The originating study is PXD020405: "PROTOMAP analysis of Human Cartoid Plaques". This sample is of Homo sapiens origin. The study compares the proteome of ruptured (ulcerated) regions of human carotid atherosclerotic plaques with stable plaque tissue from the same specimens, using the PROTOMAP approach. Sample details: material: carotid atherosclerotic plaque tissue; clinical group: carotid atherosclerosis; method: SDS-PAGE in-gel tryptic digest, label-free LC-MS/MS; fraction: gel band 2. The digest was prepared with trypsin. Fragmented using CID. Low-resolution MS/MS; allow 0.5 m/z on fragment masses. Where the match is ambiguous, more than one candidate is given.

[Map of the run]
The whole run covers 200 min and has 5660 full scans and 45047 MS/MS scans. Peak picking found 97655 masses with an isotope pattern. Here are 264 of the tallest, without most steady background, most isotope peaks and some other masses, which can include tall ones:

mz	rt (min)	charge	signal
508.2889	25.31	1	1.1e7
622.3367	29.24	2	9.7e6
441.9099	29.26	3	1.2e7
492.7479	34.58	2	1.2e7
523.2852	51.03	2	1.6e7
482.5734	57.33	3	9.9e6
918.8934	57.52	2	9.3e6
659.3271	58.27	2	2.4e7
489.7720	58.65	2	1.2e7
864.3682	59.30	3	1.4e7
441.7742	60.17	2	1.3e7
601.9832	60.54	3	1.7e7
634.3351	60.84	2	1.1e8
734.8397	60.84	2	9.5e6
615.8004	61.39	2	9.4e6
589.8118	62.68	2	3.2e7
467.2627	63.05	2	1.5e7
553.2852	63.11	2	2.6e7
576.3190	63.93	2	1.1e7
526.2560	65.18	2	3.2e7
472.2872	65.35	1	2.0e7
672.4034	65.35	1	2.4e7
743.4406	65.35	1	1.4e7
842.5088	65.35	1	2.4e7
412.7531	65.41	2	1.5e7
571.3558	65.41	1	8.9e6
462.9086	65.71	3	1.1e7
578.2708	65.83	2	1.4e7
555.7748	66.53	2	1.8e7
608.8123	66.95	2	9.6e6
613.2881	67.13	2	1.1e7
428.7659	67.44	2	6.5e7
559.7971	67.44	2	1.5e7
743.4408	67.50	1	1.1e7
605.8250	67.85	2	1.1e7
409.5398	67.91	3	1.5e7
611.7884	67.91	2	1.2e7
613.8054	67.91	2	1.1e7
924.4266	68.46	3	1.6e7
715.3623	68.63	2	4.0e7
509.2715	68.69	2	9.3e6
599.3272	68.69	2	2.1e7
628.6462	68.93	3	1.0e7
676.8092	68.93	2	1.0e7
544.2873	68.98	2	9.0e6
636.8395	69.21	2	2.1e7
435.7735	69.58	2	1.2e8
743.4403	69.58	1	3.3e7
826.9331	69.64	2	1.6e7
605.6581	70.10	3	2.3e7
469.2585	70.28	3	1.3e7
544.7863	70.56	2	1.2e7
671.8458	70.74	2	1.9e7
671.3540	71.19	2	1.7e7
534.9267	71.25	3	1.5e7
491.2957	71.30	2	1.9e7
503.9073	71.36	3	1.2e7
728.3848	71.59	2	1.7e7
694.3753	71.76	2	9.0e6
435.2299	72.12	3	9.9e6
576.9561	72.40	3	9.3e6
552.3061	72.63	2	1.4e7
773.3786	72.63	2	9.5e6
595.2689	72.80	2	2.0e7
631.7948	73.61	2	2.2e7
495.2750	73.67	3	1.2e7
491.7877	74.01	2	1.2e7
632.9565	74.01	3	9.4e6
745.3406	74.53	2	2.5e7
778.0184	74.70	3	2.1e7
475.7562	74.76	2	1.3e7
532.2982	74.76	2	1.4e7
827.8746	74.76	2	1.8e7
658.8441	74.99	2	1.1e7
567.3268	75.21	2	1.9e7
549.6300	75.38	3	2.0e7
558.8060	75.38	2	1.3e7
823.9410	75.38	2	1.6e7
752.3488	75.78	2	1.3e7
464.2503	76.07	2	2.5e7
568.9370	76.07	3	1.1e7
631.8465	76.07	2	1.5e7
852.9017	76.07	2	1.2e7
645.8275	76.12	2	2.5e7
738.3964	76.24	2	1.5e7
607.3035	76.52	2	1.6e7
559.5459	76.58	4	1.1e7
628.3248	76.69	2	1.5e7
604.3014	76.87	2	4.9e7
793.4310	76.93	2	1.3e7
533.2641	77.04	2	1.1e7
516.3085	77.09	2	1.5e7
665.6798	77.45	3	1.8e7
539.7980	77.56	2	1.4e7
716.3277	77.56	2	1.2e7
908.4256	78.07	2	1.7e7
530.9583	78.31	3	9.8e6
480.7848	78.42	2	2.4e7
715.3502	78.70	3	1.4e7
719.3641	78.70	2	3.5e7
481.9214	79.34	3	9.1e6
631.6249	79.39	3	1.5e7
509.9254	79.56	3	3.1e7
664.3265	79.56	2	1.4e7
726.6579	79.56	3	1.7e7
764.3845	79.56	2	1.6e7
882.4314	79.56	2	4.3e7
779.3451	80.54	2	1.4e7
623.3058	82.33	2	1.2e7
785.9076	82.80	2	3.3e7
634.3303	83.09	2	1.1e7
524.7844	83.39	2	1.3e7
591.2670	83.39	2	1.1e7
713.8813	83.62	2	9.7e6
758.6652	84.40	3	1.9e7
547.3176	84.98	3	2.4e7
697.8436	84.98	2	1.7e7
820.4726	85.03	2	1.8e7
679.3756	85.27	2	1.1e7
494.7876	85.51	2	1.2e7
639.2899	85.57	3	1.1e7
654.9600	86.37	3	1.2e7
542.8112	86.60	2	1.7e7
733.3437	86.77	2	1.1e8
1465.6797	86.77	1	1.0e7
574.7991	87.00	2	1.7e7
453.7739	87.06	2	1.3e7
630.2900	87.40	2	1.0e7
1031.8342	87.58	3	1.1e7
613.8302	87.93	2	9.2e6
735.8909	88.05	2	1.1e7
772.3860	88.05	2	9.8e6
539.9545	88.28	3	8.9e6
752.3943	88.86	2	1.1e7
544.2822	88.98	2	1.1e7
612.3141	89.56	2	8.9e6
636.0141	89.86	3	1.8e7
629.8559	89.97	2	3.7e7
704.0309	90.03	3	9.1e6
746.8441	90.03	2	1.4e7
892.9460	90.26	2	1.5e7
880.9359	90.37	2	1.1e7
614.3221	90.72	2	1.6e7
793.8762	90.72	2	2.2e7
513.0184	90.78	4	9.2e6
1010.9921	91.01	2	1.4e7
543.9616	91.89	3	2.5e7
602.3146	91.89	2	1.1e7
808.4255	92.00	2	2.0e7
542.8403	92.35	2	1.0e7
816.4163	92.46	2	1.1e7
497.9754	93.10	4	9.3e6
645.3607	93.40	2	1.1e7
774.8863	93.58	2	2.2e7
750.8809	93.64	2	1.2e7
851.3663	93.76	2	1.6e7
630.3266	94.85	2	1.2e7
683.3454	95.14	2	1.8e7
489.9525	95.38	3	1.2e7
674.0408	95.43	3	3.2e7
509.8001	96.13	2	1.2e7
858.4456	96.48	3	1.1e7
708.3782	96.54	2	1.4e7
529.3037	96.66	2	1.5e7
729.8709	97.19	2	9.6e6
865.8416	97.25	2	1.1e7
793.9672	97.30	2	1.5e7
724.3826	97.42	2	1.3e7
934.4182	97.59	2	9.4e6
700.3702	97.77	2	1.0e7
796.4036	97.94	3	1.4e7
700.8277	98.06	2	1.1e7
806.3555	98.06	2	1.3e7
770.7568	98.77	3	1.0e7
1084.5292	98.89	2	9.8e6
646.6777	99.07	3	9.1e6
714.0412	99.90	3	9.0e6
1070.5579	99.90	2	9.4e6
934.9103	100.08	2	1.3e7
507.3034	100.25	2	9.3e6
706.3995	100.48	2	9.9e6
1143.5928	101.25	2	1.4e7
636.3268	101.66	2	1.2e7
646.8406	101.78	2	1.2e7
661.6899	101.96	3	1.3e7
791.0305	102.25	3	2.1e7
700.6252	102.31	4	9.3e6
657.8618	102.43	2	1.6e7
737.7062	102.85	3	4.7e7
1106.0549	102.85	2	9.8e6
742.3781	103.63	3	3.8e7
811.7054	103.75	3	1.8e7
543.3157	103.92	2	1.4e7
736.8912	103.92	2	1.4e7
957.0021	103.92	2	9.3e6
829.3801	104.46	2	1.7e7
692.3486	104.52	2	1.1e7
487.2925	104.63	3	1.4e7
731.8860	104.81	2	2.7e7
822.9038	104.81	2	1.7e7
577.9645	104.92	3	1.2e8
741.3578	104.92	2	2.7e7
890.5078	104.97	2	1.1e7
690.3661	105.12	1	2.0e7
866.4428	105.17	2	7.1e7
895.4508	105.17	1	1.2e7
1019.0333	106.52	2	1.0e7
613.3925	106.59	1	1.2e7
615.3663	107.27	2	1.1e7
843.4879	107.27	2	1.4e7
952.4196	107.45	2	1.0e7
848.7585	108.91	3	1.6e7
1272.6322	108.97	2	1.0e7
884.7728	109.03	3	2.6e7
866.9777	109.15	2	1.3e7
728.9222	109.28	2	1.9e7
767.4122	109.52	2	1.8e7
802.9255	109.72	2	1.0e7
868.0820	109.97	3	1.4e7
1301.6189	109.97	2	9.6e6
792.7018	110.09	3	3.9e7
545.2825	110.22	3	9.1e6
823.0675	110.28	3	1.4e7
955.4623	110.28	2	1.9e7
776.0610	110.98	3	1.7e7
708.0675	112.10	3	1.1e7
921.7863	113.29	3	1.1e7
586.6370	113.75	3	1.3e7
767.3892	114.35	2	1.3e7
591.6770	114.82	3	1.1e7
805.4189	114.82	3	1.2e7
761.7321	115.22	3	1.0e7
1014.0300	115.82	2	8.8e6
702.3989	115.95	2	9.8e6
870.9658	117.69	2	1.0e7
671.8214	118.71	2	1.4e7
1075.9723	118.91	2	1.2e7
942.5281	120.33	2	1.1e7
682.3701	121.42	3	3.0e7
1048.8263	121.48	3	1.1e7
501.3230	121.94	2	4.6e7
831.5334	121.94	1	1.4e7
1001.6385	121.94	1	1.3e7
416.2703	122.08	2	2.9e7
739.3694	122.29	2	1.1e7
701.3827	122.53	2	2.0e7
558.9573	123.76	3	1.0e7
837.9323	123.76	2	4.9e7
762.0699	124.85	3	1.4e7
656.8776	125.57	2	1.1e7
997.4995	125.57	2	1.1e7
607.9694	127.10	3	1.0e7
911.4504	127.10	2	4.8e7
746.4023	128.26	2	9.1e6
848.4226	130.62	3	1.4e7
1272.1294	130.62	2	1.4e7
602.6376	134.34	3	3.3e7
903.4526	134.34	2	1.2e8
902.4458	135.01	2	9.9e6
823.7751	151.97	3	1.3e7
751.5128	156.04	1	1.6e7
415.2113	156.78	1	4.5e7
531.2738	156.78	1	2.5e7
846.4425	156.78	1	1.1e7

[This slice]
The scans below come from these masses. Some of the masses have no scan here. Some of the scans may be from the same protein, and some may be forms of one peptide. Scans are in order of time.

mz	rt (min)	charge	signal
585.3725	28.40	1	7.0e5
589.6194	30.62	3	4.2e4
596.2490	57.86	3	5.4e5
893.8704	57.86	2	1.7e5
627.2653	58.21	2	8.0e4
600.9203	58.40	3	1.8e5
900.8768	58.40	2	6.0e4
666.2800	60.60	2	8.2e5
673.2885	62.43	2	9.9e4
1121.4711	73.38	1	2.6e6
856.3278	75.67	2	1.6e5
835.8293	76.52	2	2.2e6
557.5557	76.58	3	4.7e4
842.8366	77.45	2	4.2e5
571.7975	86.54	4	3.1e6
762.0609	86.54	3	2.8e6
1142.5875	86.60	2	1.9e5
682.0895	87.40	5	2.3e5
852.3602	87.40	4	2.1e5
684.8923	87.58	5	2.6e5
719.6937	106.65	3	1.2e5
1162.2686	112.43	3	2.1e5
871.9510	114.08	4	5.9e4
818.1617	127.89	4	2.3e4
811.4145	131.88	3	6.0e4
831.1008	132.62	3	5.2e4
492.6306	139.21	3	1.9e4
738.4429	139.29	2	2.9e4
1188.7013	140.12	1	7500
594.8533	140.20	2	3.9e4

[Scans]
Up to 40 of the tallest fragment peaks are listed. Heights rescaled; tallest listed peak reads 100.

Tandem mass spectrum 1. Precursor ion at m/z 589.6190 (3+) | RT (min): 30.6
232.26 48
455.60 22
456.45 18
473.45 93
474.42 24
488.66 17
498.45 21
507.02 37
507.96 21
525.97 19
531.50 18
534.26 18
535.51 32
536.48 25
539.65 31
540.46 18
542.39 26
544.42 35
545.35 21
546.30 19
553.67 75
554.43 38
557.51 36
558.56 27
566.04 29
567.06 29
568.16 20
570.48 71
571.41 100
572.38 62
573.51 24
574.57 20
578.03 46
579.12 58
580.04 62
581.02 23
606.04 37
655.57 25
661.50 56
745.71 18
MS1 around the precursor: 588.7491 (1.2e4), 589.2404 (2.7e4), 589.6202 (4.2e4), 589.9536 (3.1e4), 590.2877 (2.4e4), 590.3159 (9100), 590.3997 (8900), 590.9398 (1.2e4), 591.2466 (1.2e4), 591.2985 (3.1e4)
Peaks accounted for: 232.26 is y5++ | 661.50 is y7 +PT | 525.97 is y10++ +TNC(+71.04) | 606.04 is y11++ +C(+57.02) | 655.57 is y12++ +V | 557.51 is b5 | 553.67 is b9++
Peptide matches:
1) TKEVVC(+57.02)TNC(+71.04)PTGTTGK, probability 0.40
From: Laminin subunit gamma-1 (LAMC1, P11047), if the peptide is right

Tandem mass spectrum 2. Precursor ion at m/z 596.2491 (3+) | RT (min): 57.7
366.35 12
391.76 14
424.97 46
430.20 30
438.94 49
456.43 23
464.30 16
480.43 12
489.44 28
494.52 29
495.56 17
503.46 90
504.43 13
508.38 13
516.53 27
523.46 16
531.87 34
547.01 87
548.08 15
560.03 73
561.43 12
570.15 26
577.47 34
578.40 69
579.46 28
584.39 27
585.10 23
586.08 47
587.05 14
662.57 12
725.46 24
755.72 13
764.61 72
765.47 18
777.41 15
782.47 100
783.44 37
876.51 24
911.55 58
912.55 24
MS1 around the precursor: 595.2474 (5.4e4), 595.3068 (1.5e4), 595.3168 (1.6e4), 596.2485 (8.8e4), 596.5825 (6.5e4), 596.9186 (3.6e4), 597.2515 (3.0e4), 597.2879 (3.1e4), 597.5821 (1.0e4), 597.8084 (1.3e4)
Peaks accounted for: 464.30 is y3 +C(+57.02)ER | 578.40 is y4 +N | 725.46 is y5 +F | 782.47 is y6 +G | 391.76 is y6++ | 911.55 is y7 +E | 456.43 is y7++ | 764.61 is y12++ | 777.41 is b6 | 876.51 is b7 +V | 438.94 is b7++ | 503.46 is b8++ +E | 531.87 is b9++ +G | 662.57 is b11++ +FN | 494.52 is b8-H2O++ | 579.46 is y4 isotope | 783.44 is y6 isotope | 912.55 is y7 isotope
Peptide matches:
1) C(+57.02)VC(+57.02)KDNVEGFNC(+57.02)ER, probability 0.99
From: Laminin subunit gamma-1 (LAMC1, P11047)

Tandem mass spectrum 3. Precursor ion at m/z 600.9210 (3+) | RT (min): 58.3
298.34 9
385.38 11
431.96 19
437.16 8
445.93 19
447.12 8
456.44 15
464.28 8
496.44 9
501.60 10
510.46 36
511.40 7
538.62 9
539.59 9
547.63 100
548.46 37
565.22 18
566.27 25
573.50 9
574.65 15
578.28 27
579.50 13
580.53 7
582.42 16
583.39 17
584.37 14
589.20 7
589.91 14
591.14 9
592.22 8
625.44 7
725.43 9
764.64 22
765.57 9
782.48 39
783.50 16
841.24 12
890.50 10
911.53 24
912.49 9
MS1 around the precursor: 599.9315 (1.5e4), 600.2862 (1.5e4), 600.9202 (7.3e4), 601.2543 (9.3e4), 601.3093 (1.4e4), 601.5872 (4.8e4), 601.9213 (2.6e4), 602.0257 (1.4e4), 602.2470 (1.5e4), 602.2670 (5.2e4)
Peaks accounted for: 464.28 is y3 +C(+57.02)ER | 578.28 is y4 +N | 725.43 is y5 +F | 782.48 is y6 +G | 911.53 is y7 +E | 456.44 is y7++ | 764.64 is y12++ | 890.50 is b7 | 445.93 is b7++ | 510.46 is b8++ +E | 783.50 is y6 isotope | 912.49 is y7 isotope
Peptide matches:
1) C(+71.04)VC(+57.02)KDNVEGFNC(+57.02)ER, probability 0.35
From: Laminin subunit gamma-1 (LAMC1, P11047), if the peptide is right

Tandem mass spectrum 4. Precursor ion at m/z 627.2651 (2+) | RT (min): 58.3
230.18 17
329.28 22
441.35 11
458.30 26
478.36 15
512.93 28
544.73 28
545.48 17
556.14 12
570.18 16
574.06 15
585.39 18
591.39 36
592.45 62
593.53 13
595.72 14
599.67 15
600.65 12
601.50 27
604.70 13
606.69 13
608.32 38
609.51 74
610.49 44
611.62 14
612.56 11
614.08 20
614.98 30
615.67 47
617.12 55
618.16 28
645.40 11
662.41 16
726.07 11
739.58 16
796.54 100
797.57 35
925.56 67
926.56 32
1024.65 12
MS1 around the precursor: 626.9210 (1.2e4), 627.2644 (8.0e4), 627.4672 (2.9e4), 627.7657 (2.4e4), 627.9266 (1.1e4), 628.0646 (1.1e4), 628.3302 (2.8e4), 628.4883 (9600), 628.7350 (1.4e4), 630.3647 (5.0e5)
Peaks accounted for: 478.36 is y3 +C(+71.04)ER | 592.45 is y4 +N | 739.58 is y5 +F | 796.54 is y6 +G | 925.56 is y7 +E | 1024.65 is y8 +V | 512.93 is y8++ | 570.18 is y9++ +N | 230.18 is b2 +DN | 329.28 is b3 +V | 458.30 is b4 +E | 662.41 is b6 +GF | 441.35 is b4-NH3 | 645.40 is b6-NH3 | 593.53 is y4 isotope | 797.57 is y6 isotope | 926.56 is y7 isotope
Peptide matches:
1) DNVEGFNC(+71.04)ER, probability 0.70
From: Laminin subunit gamma-1 (LAMC1, P11047), if the peptide is right

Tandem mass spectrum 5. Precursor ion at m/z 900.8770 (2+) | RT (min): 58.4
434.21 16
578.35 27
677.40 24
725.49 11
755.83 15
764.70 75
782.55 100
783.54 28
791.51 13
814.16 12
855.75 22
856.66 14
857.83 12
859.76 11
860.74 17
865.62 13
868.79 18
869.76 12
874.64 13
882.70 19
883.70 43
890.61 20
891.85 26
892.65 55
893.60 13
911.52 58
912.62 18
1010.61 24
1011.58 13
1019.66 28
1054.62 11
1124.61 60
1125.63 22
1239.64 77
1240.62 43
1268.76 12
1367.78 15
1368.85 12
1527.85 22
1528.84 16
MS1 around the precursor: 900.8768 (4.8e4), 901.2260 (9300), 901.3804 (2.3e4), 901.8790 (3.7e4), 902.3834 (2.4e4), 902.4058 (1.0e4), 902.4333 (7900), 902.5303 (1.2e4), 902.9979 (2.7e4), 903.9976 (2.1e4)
Relative to scan 2, the neutral mass is about 14.01 Da heavier. The peaks in common include that scan's y4, y5, y6, y7 and y12++. Shifted by that mass: scan 2's b6 to 791.51, b7 to 890.61.
Peaks accounted for: 578.35 is y4 | 725.49 is y5 +F | 782.55 is y6 +G | 911.52 is y7 +E | 1010.61 is y8 +V | 1124.61 is y9 +N | 1239.64 is y10 +D | 1367.78 is y11 +K | 1527.85 is y12 +C(+57.02) | 764.70 is y12++ | 434.21 is b3 +C(+71.04)VC(+57.02) | 677.40 is b5 +KD | 791.51 is b6 +N | 890.61 is b7 +V | 1019.66 is b8 +E | 814.16 is y13++ or b13++ | 891.85 is prec-H2O++ | 783.54 is y6 isotope | 912.62 is y7 isotope | 1011.58 is y8 isotope | 1125.63 is y9 isotope | 1240.62 is y10 isotope | 1368.85 is y11 isotope | 1528.84 is y12 isotope
Peptide matches:
1) C(+71.04)VC(+57.02)KDNVEGFNC(+57.02)ER, probability 0.75
From: Laminin subunit gamma-1 (LAMC1, P11047), if the peptide is right

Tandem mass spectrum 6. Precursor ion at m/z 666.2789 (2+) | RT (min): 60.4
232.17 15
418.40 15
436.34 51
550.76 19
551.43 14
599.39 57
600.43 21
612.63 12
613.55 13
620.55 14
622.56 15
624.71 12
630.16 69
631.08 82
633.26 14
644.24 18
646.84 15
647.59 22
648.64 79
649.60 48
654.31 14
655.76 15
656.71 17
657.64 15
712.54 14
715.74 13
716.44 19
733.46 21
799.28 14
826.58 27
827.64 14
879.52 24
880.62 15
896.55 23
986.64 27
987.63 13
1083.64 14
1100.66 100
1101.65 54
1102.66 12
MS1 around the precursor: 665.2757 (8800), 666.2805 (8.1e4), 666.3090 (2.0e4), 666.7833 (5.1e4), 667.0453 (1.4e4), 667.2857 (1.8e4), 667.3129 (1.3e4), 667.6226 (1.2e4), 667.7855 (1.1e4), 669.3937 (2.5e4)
Peaks accounted for: 436.34 is y4 | 599.39 is y5 +Y | 712.54 is y6 +L | 826.58 is y7 +N | 986.64 is y8 +C(+57.02) | 1100.66 is y9 +N | 631.08 is y10++ +C(+57.02) | 232.17 is b2 +AC(+57.02) | 733.46 is b6 | 896.55 is b7 +Y | 418.40 is y4-H2O | 1083.64 is y9-NH3 | 716.44 is b6-NH3 | 879.52 is b7-NH3 | 600.43 is y5 isotope | 827.64 is y7 isotope | 880.62 is b7-NH3 isotope | 987.63 is y8 isotope | 1101.65 is y9 isotope
Peptide matches:
1) AC(+57.02)NC(+57.02)NLYGTMK, probability 0.99
From: Laminin subunit gamma-1 (LAMC1, P11047)

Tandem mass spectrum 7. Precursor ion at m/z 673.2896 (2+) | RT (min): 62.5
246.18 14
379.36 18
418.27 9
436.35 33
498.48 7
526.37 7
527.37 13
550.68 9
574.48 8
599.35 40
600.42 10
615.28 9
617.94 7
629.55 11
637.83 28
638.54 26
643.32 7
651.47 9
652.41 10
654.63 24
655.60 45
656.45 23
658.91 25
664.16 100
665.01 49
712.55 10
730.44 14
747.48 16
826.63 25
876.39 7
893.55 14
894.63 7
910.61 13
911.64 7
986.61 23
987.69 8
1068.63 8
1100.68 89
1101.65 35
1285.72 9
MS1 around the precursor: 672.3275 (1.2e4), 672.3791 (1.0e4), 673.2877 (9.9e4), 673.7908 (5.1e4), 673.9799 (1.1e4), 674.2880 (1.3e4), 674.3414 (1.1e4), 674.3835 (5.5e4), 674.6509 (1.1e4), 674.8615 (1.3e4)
Compared with scan 6, the neutral mass is about 14.02 Da heavier. The peaks in common include scan 6's y4, y5, y6, y7, y8 and y9. Moved by the same mass, divided by the ion's charge: scan 6's b2 to 246.18, b6 to 747.48, b7 to 910.61, y10++ to 637.83.
Peaks accounted for: 379.36 is y3 +TMK | 436.35 is y4 +G | 599.35 is y5 +Y | 712.55 is y6 +L | 826.63 is y7 +N | 986.61 is y8 +C(+57.02) | 1100.68 is y9 +N | 637.83 is y10++ +C(+71.04) | 246.18 is b2 +AC(+71.04) | 747.48 is b6 | 910.61 is b7 +Y | 1068.63 is b9 +GT | 418.27 is y4-H2O | 730.44 is b6-NH3 | 893.55 is b7-NH3 | 664.16 is prec-H2O++ | 600.42 is y5 isotope | 894.63 is b7-NH3 isotope | 911.64 is b7 isotope | 987.69 is y8 isotope | 1101.65 is y9 isotope
Peptide matches:
1) AC(+71.04)NC(+57.02)NLYGTMK, probability 0.90
From: Laminin subunit gamma-1 (LAMC1, P11047)

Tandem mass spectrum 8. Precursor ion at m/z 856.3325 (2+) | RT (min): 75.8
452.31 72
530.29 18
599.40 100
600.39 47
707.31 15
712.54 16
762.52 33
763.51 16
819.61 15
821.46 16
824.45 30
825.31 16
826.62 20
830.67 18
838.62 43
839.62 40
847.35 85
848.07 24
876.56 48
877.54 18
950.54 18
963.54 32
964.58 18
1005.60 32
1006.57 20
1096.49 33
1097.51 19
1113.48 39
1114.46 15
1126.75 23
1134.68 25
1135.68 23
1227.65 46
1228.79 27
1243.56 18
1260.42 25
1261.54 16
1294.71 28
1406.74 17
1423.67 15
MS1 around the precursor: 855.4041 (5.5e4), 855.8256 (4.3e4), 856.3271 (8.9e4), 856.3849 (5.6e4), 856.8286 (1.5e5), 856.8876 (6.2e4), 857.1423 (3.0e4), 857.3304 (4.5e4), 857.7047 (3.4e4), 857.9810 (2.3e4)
Peaks accounted for: 452.31 is y3 +YNR | 599.40 is y4 +F | 762.52 is y5 +Y | 876.56 is y6 +N | 1005.60 is y7 +E | 1134.68 is y8 +E | 1294.71 is y9 +C(+57.02) | 707.31 is b5 | 950.54 is b7 +EN | 1113.48 is b8 +Y | 1260.42 is b9 +F | 1423.67 is b10 +Y | 1096.49 is b8-NH3 | 1243.56 is b9-NH3 | 847.35 is prec-H2O++ | 600.39 is y4 isotope | 763.51 is y5 isotope | 877.54 is y6 isotope | 1006.57 is y7 isotope | 1097.51 is b8-NH3 isotope | 1114.46 is b8 isotope | 1261.54 is b9 isotope
Peptide matches:
1) C(+71.04)DQC(+57.02)EENYFYNR, probability 0.70
From: Laminin subunit gamma-1 (LAMC1, P11047), if the peptide is right

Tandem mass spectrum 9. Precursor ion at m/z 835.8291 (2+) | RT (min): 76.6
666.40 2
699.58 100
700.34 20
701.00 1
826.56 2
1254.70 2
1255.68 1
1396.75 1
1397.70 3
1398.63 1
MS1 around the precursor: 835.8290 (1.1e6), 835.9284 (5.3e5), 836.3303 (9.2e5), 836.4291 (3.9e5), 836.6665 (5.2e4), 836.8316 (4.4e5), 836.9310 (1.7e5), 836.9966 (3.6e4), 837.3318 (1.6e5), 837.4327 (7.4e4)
Peaks accounted for: 666.40 is y5 | 1397.70 is y11 | 699.58 is y11++ | 1398.63 is y11 isotope
Peptide matches:
1) SWPGC(+57.02)QEC(+57.02)PAC(+57.02)YR, probability 0.90
From: Laminin subunit gamma-1 (LAMC1, P11047)

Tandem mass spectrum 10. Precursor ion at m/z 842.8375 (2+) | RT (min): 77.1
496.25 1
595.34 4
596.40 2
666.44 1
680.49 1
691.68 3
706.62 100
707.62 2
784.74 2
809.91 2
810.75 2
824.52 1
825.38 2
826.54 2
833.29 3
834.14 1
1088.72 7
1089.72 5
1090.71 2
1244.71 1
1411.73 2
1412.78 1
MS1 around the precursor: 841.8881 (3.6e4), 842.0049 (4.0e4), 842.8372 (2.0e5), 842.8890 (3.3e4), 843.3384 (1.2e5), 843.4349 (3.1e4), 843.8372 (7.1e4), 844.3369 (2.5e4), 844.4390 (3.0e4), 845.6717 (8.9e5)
Peaks accounted for: 666.44 is y5 | 1411.73 is y11 | 706.62 is y11++ | 1088.72 is a9 | 1412.78 is y11 isotope
Peptide matches:
1) SWPGC(+57.02)QE(+14.02)C(+57.02)PAC(+57.02)YR, probability 0.35
From: Laminin subunit gamma-1 (LAMC1, P11047), if the peptide is right

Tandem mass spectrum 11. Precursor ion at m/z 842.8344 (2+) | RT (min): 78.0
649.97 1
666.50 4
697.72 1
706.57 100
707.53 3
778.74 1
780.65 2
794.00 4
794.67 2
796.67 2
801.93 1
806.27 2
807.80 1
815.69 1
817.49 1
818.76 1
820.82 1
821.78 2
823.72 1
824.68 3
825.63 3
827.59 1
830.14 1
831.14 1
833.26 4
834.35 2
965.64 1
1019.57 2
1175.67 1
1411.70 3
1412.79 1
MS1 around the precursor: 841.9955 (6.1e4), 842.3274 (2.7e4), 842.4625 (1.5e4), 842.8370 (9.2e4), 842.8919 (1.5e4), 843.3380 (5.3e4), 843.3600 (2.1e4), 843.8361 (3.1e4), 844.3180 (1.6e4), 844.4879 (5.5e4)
Peaks accounted for: none
Peptide matches: none found

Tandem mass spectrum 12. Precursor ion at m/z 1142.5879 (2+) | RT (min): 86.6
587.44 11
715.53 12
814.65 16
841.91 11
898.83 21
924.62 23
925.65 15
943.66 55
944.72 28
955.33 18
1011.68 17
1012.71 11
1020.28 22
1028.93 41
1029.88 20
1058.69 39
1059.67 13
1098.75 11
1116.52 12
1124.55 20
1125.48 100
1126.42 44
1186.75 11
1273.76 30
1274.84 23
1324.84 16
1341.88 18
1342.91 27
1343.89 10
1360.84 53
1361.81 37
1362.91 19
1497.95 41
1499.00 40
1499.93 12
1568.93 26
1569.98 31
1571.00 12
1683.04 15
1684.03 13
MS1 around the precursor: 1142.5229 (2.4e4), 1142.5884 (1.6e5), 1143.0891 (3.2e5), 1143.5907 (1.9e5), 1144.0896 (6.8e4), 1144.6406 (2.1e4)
Peaks accounted for: 587.44 is y5 | 715.53 is y6 +Q | 814.65 is y7 +V | 943.66 is y8 +E | 1058.69 is y9 +D | 1186.75 is y10 +K | 1273.76 is y11 +S | 1360.84 is y12 +S | 1497.95 is y13 +H | 1568.93 is y14 +A | 1683.04 is y15 +N | 898.83 is y16++ +L | 955.33 is y17++ +L | 1028.93 is y18++ +F | 924.62 is b8 | 1011.68 is b9 +S | 1098.75 is b10 +S | 1341.88 is b12 +KD | 1569.98 is b14 +EV | 1342.91 is y12-H2O | 1324.84 is b12-NH3 | 944.72 is y8 isotope | 1012.71 is b9 isotope | 1059.67 is y9 isotope | 1274.84 is y11 isotope | 1343.89 is y12-H2O isotope | 1361.81 is y12 isotope | 1499.00 is y13 isotope | 1571.00 is b14 isotope | 1684.03 is y15 isotope
Peptide matches:
1) VEFLLNAHSSKDEVQNAVQR, probability 0.99
From: Collagen alpha-3(VI) chain (COL6A3, P12111)

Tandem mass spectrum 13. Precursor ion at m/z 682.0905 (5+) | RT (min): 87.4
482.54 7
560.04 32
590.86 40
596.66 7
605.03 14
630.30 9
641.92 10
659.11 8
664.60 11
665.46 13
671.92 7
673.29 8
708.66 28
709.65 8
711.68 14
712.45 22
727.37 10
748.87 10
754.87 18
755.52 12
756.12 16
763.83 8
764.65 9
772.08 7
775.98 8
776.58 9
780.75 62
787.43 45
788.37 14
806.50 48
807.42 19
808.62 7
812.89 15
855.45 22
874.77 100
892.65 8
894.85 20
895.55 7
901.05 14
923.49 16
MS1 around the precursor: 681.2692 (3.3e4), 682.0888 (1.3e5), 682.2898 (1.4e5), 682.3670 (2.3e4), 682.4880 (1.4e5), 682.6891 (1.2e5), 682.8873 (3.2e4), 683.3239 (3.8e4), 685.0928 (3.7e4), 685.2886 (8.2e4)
Peaks accounted for: 892.65 is y8 | 560.04 is y10++ +PE | 894.85 is y15++ | 596.66 is y15+++ | 754.87 is y19+++ | 806.50 is y21+++ +GP | 763.83 is b19+++ | 787.43 is b6 or y20+++
Peptide matches:
1) C(+57.02)EVNHFGFGPEGC(+57.02)KPC(+57.02)DC(+57.02)HPEGSLSLQC(+57.02)K, probability 0.90
From: Laminin subunit gamma-1 (LAMC1, P11047)

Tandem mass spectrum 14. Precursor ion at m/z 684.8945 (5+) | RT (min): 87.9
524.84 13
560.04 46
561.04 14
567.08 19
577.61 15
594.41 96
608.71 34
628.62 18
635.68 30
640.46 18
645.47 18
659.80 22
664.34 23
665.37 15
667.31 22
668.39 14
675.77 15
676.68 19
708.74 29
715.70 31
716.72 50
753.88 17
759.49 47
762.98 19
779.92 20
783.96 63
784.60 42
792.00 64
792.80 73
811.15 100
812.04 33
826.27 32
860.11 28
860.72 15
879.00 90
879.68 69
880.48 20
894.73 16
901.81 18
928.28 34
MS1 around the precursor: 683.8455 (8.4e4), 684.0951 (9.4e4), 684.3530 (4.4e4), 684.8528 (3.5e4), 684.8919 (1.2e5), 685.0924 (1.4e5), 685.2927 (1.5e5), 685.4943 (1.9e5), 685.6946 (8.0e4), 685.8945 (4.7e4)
Peaks accounted for: 894.73 is y15++ | 759.49 is y19+++ | 792.00 is y20+++ +P | 879.00 is y23+++ +GFG | 524.84 is b9++
Peptide matches:
1) C(+57.02)EVNHFGFGPE(+14.02)GC(+57.02)KPC(+57.02)DC(+57.02)HPEGSLSLQC(+57.02)K, probability 0.10
2) C(+57.02)EVNHFGFGPEGC(+57.02)KPC(+57.02)D(+14.02)C(+57.02)HPEGSLSLQC(+57.02)K, probability 0.05
3) C(+57.02)EVNHFGFGPEGC(+57.02)KPC(+57.02)DC(+57.02)HPE(+14.02)GSLSLQC(+57.02)K, probability 0.05
4) C(+57.02)E(+14.02)VNHFGFGPEGC(+57.02)KPC(+57.02)DC(+57.02)HPEGSLSLQC(+57.02)K, probability 0.05
Too few site-determining ions to place the modification firmly.
From: Laminin subunit gamma-1 (LAMC1, P11047), if the peptide is right

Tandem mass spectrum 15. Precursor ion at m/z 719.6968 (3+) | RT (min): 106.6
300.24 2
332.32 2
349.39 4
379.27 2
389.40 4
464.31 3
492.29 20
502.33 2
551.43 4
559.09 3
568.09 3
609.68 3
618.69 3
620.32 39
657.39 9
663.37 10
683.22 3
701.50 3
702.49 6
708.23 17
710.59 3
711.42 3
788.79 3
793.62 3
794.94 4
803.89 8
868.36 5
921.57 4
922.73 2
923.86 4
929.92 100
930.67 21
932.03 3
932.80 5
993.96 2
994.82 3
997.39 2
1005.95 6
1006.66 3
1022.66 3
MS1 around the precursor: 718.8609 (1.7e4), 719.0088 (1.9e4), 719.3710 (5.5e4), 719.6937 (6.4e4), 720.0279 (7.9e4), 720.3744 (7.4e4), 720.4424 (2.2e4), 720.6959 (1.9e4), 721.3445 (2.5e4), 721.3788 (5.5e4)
Peaks accounted for: 551.43 is y4 | 921.57 is y7 +EQL | 803.89 is b14++ | 922.73 is y7 isotope
Peptide matches:
1) Q(+0.98)KHAQAVEELTEQLEQFK, probability 0.45
2) QKHAQ(+0.98)AVEELTEQLEQFK, probability 0.30
3) QKHAQAVEELTEQ(+0.98)LEQFK, probability 0.05
Too few site-determining ions to place the modification firmly.
From: Myosin-11 (MYH11, P35749), if the peptide is right

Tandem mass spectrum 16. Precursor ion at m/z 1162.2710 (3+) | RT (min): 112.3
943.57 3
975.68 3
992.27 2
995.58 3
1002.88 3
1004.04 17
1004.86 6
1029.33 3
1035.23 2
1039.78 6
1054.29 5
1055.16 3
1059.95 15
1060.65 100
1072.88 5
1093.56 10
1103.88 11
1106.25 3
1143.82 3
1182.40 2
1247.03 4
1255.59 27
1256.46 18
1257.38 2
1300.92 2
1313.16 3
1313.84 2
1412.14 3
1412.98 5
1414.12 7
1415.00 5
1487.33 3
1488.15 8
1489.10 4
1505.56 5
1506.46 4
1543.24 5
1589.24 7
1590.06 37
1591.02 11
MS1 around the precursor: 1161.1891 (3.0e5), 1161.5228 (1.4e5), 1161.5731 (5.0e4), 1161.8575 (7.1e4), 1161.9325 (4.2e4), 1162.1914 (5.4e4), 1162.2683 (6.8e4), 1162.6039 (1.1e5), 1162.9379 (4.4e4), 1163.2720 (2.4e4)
Peaks accounted for: 943.57 is y8 | 1093.56 is y19++ | 1313.16 is y23++ | 1414.12 is y25++ +SD | 975.68 is b9 | 1255.59 is y22++ or y11-H2O
Peptide matches:
1) VAVIQFSDDPKVEFLLN(+0.98)AHSSKDEVQNAVQR, probability 0.30
2) VAVIQFSDDPKVEFLLNAHSSKDEVQNAVQR via the M+1 peak, probability 0.20
3) VAVIQFSDDPKVEFLLNAHSSKDEVQN(+0.98)AVQR, probability 0.15
4) VAVIQFSDDPKVEFLLNAHSSKDEVQNAVQ(+0.98)R, probability 0.05
From: Collagen alpha-3(VI) chain (COL6A3, P12111), if the peptide is right

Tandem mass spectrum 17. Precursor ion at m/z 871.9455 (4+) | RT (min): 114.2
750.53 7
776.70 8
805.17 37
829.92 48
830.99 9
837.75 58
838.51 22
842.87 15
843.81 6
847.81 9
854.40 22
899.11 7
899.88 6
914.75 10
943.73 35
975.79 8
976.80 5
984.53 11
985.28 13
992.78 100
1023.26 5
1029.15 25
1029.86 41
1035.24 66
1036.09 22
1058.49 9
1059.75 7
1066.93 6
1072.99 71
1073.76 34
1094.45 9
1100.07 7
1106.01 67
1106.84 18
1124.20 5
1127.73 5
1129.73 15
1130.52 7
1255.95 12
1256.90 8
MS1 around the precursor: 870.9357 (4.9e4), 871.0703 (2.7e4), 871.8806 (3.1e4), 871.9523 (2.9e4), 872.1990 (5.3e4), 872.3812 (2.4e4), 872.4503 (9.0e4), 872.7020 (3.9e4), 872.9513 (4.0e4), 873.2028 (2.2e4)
Peaks accounted for: 943.73 is y8 | 1058.49 is y9 +D | 842.87 is y15++ | 899.11 is y16++ +L | 1255.95 is y22++ | 837.75 is y22+++ | 1035.24 is y27+++ | 1072.99 is y28+++ +I | 1106.01 is y29+++ +V | 1129.73 is y30+++ +A | 975.79 is b9 | 976.80 is b9 isotope
Peptide matches:
1) VAVIQFSDDPKVEFLLN(+0.98)AHSSKDEVQNAVQR, probability 0.25
2) VAVIQFSDDPKVEFLLNAHSSKDEVQN(+0.98)AVQR, probability 0.05
Too few site-determining ions to place the modification firmly.
From: Collagen alpha-3(VI) chain (COL6A3, P12111), if the peptide is right

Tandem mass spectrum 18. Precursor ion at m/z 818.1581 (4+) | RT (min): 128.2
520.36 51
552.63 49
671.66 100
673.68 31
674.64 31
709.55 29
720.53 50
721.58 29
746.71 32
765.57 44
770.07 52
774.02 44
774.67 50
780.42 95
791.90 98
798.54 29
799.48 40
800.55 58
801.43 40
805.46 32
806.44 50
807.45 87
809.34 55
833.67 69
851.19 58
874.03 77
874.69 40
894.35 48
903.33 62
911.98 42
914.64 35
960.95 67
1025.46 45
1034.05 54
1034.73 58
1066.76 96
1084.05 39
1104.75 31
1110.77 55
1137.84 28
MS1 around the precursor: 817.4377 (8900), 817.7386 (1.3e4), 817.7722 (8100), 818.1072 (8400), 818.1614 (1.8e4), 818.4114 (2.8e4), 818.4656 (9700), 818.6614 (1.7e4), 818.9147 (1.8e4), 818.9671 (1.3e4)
Peaks accounted for: 520.36 is y4 | 720.53 is y6 +SL | 833.67 is y7 +I | 903.33 is y16++ | 960.95 is y17++ +D | 1084.05 is y19++ +VF | 721.58 is y6 isotope
Peptide matches:
1) SC(+71.04)RPNDVTC(+57.02)VFDPVHTISHTVISLPTFR, probability 0.30
From: Fibulin-1 (FBLN1, P23142), if the peptide is right

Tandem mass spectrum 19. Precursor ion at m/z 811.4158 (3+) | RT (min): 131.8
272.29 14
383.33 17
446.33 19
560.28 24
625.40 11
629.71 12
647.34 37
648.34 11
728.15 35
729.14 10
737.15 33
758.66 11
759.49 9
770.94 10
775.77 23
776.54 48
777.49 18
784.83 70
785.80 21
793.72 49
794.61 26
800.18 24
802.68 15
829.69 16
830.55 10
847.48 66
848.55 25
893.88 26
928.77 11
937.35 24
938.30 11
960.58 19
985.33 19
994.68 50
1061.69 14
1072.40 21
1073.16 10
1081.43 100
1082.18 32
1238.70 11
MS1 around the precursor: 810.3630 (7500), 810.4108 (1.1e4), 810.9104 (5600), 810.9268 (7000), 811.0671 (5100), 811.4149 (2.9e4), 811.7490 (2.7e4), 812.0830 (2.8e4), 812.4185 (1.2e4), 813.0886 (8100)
Peaks accounted for: 272.29 is y2 +PR | 446.33 is y3 +C(+71.04) | 560.28 is y4 +N | 647.34 is y5 +S | 776.54 is y6 +E | 847.48 is y7 +A | 960.58 is y8 +I | 1061.69 is y9 +T | 737.15 is b13++ | 793.72 is b14++ +I | 893.88 is b16++ +AE | 937.35 is b17++ +S | 1081.43 is b19++ +NC(+71.04) | 728.15 is b13-H2O++ | 985.33 is b18-H2O++ | 648.34 is y5 isotope | 777.49 is y6 isotope | 848.55 is y7 isotope
Peptide matches:
1) M(+15.99)RDVVLSIVNDLTIAESNC(+71.04)PR, probability 0.40
From: Collagen alpha-3(VI) chain (COL6A3, P12111), if the peptide is right

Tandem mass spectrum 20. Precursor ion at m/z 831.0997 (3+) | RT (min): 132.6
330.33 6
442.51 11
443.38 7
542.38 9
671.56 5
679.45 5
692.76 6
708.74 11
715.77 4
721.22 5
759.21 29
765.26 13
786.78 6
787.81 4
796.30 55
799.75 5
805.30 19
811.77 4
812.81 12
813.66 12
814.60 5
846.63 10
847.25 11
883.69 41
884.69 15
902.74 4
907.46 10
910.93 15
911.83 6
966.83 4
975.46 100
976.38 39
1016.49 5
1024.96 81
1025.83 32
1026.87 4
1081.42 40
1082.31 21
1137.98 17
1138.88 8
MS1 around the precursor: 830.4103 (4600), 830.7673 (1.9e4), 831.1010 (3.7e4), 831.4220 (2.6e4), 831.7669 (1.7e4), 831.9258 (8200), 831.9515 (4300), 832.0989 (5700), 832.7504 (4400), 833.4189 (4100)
Peaks accounted for: none
Peptide matches: no peptide assigned

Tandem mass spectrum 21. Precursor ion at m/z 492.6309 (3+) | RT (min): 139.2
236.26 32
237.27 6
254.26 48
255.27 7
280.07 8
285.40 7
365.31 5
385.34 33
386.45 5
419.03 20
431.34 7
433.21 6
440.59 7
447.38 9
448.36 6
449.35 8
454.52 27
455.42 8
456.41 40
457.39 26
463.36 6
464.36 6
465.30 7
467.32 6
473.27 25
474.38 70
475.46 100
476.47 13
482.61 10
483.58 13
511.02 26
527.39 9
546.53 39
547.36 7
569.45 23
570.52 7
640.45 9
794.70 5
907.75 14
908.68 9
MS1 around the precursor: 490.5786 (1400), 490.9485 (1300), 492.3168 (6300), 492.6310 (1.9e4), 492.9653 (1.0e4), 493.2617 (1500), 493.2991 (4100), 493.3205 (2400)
Peaks accounted for: 385.34 is y3 +PLR | 456.41 is y4 +A | 569.45 is y5 +L | 285.40 is y5++ | 419.03 is y8++ +PGL | 475.46 is y9++ +L | 527.39 is b5 | 640.45 is b6 +L | 907.75 is b9 +PGL | 454.52 is b9++ | 511.02 is b10++ +L | 546.53 is b11++ +A | 386.45 is y3 isotope | 570.52 is y5 isotope | 908.68 is b9 isotope
Peptide matches:
1) PLQGMLPGLLAPLR, probability 0.90
From: Collagen alpha-3(VI) chain (COL6A3, P12111)

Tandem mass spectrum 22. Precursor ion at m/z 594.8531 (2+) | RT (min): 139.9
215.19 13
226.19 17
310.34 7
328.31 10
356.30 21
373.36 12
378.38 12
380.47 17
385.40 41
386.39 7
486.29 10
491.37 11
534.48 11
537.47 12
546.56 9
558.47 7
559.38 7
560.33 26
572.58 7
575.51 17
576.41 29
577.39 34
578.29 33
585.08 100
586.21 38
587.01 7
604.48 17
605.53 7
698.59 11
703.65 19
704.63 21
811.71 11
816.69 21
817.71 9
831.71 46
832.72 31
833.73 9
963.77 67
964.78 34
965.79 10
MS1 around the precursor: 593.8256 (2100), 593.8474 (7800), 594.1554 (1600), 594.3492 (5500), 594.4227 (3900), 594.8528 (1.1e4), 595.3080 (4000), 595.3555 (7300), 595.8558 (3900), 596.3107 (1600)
Peaks accounted for: 378.38 is y4 | 491.37 is y5 +I | 604.48 is y6 +L | 703.65 is y7 +V | 816.69 is y8 +L | 963.77 is y9 +F | 546.56 is y10++ +Q | 226.19 is b2 +PQ | 373.36 is b3 +F | 486.29 is b4 +L | 698.59 is b6 +VL | 811.71 is b7 +I | 537.47 is y10-H2O++ | 356.30 is b3-NH3 | 605.53 is y6 isotope | 817.71 is y8 isotope | 964.78 is y9 isotope
Peptide matches:
1) PQFLVLISSGK, probability 0.99
From: Collagen alpha-3(VI) chain (COL6A3, P12111)

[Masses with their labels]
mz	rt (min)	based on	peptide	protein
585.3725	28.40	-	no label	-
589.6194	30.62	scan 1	TKEVVC(+57.02)TNC(+71.04)PTGTTGK (only a guess)	LAMC1, if the peptide is right
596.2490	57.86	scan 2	C(+57.02)VC(+57.02)KDNVEGFNC(+57.02)ER	LAMC1
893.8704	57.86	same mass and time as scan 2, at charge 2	C(+57.02)VC(+57.02)KDNVEGFNC(+57.02)ER	LAMC1
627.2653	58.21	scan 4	DNVEGFNC(+71.04)ER (uncertain)	LAMC1, if the peptide is right
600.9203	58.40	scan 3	C(+71.04)VC(+57.02)KDNVEGFNC(+57.02)ER (only a guess)	LAMC1, if the peptide is right
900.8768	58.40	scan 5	C(+71.04)VC(+57.02)KDNVEGFNC(+57.02)ER (uncertain)	LAMC1, if the peptide is right
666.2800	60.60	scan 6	AC(+57.02)NC(+57.02)NLYGTMK	LAMC1
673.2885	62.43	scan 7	AC(+71.04)NC(+57.02)NLYGTMK	LAMC1
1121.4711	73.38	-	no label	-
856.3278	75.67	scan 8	C(+71.04)DQC(+57.02)EENYFYNR (uncertain)	LAMC1, if the peptide is right
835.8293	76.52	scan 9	SWPGC(+57.02)QEC(+57.02)PAC(+57.02)YR	LAMC1
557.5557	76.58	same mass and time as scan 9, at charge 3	SWPGC(+57.02)QEC(+57.02)PAC(+57.02)YR	LAMC1
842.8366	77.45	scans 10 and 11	SWPGC(+57.02)QE(+14.02)C(+57.02)PAC(+57.02)YR (only a guess)	LAMC1, if the peptide is right
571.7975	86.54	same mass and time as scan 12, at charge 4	VEFLLNAHSSKDEVQNAVQR	COL6A3
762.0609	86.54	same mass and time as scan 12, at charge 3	VEFLLNAHSSKDEVQNAVQR	COL6A3
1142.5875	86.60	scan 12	VEFLLNAHSSKDEVQNAVQR	COL6A3
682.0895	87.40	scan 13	C(+57.02)EVNHFGFGPEGC(+57.02)KPC(+57.02)DC(+57.02)HPEGSLSLQC(+57.02)K	LAMC1
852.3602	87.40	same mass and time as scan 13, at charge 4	C(+57.02)EVNHFGFGPEGC(+57.02)KPC(+57.02)DC(+57.02)HPEGSLSLQC(+57.02)K	LAMC1
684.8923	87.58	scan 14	C(+57.02)EVNHFGFGPE(+14.02)GC(+57.02)KPC(+57.02)DC(+57.02)HPEGSLSLQC(+57.02)K (only a guess)	LAMC1, if the peptide is right
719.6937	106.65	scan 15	Q(+0.98)KHAQAVEELTEQLEQFK (only a guess)	MYH11, if the peptide is right
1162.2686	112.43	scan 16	VAVIQFSDDPKVEFLLN(+0.98)AHSSKDEVQNAVQR (only a guess)	COL6A3, if the peptide is right
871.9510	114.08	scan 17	VAVIQFSDDPKVEFLLN(+0.98)AHSSKDEVQNAVQR (only a guess)	COL6A3, if the peptide is right
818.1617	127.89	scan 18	SC(+71.04)RPNDVTC(+57.02)VFDPVHTISHTVISLPTFR (only a guess)	FBLN1, if the peptide is right
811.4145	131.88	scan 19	M(+15.99)RDVVLSIVNDLTIAESNC(+71.04)PR (only a guess)	COL6A3, if the peptide is right
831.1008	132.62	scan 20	no label	-
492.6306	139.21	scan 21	PLQGMLPGLLAPLR	COL6A3
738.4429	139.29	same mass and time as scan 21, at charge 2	PLQGMLPGLLAPLR	COL6A3
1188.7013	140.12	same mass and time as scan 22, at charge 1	PQFLVLISSGK	COL6A3
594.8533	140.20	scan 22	PQFLVLISSGK	COL6A3

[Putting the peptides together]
- Scans 2, 6, 7, 9 and 13: 4 peptides of Laminin subunit gamma-1 (LAMC1, P11047). These scans cover residues 463-476, 883-893, 968-996 and 1024-1036 of its 1609 residues. Scans 1, 3, 4, 5, 8, 10 and 14 may belong here too.
- Scans 12, 21 and 22: 3 peptides of Collagen alpha-3(VI) chain (COL6A3, P12111). These scans cover residues 612-625, 1282-1301 and 1337-1347 of its 3177 residues. Scans 16, 17 and 19 may belong here too.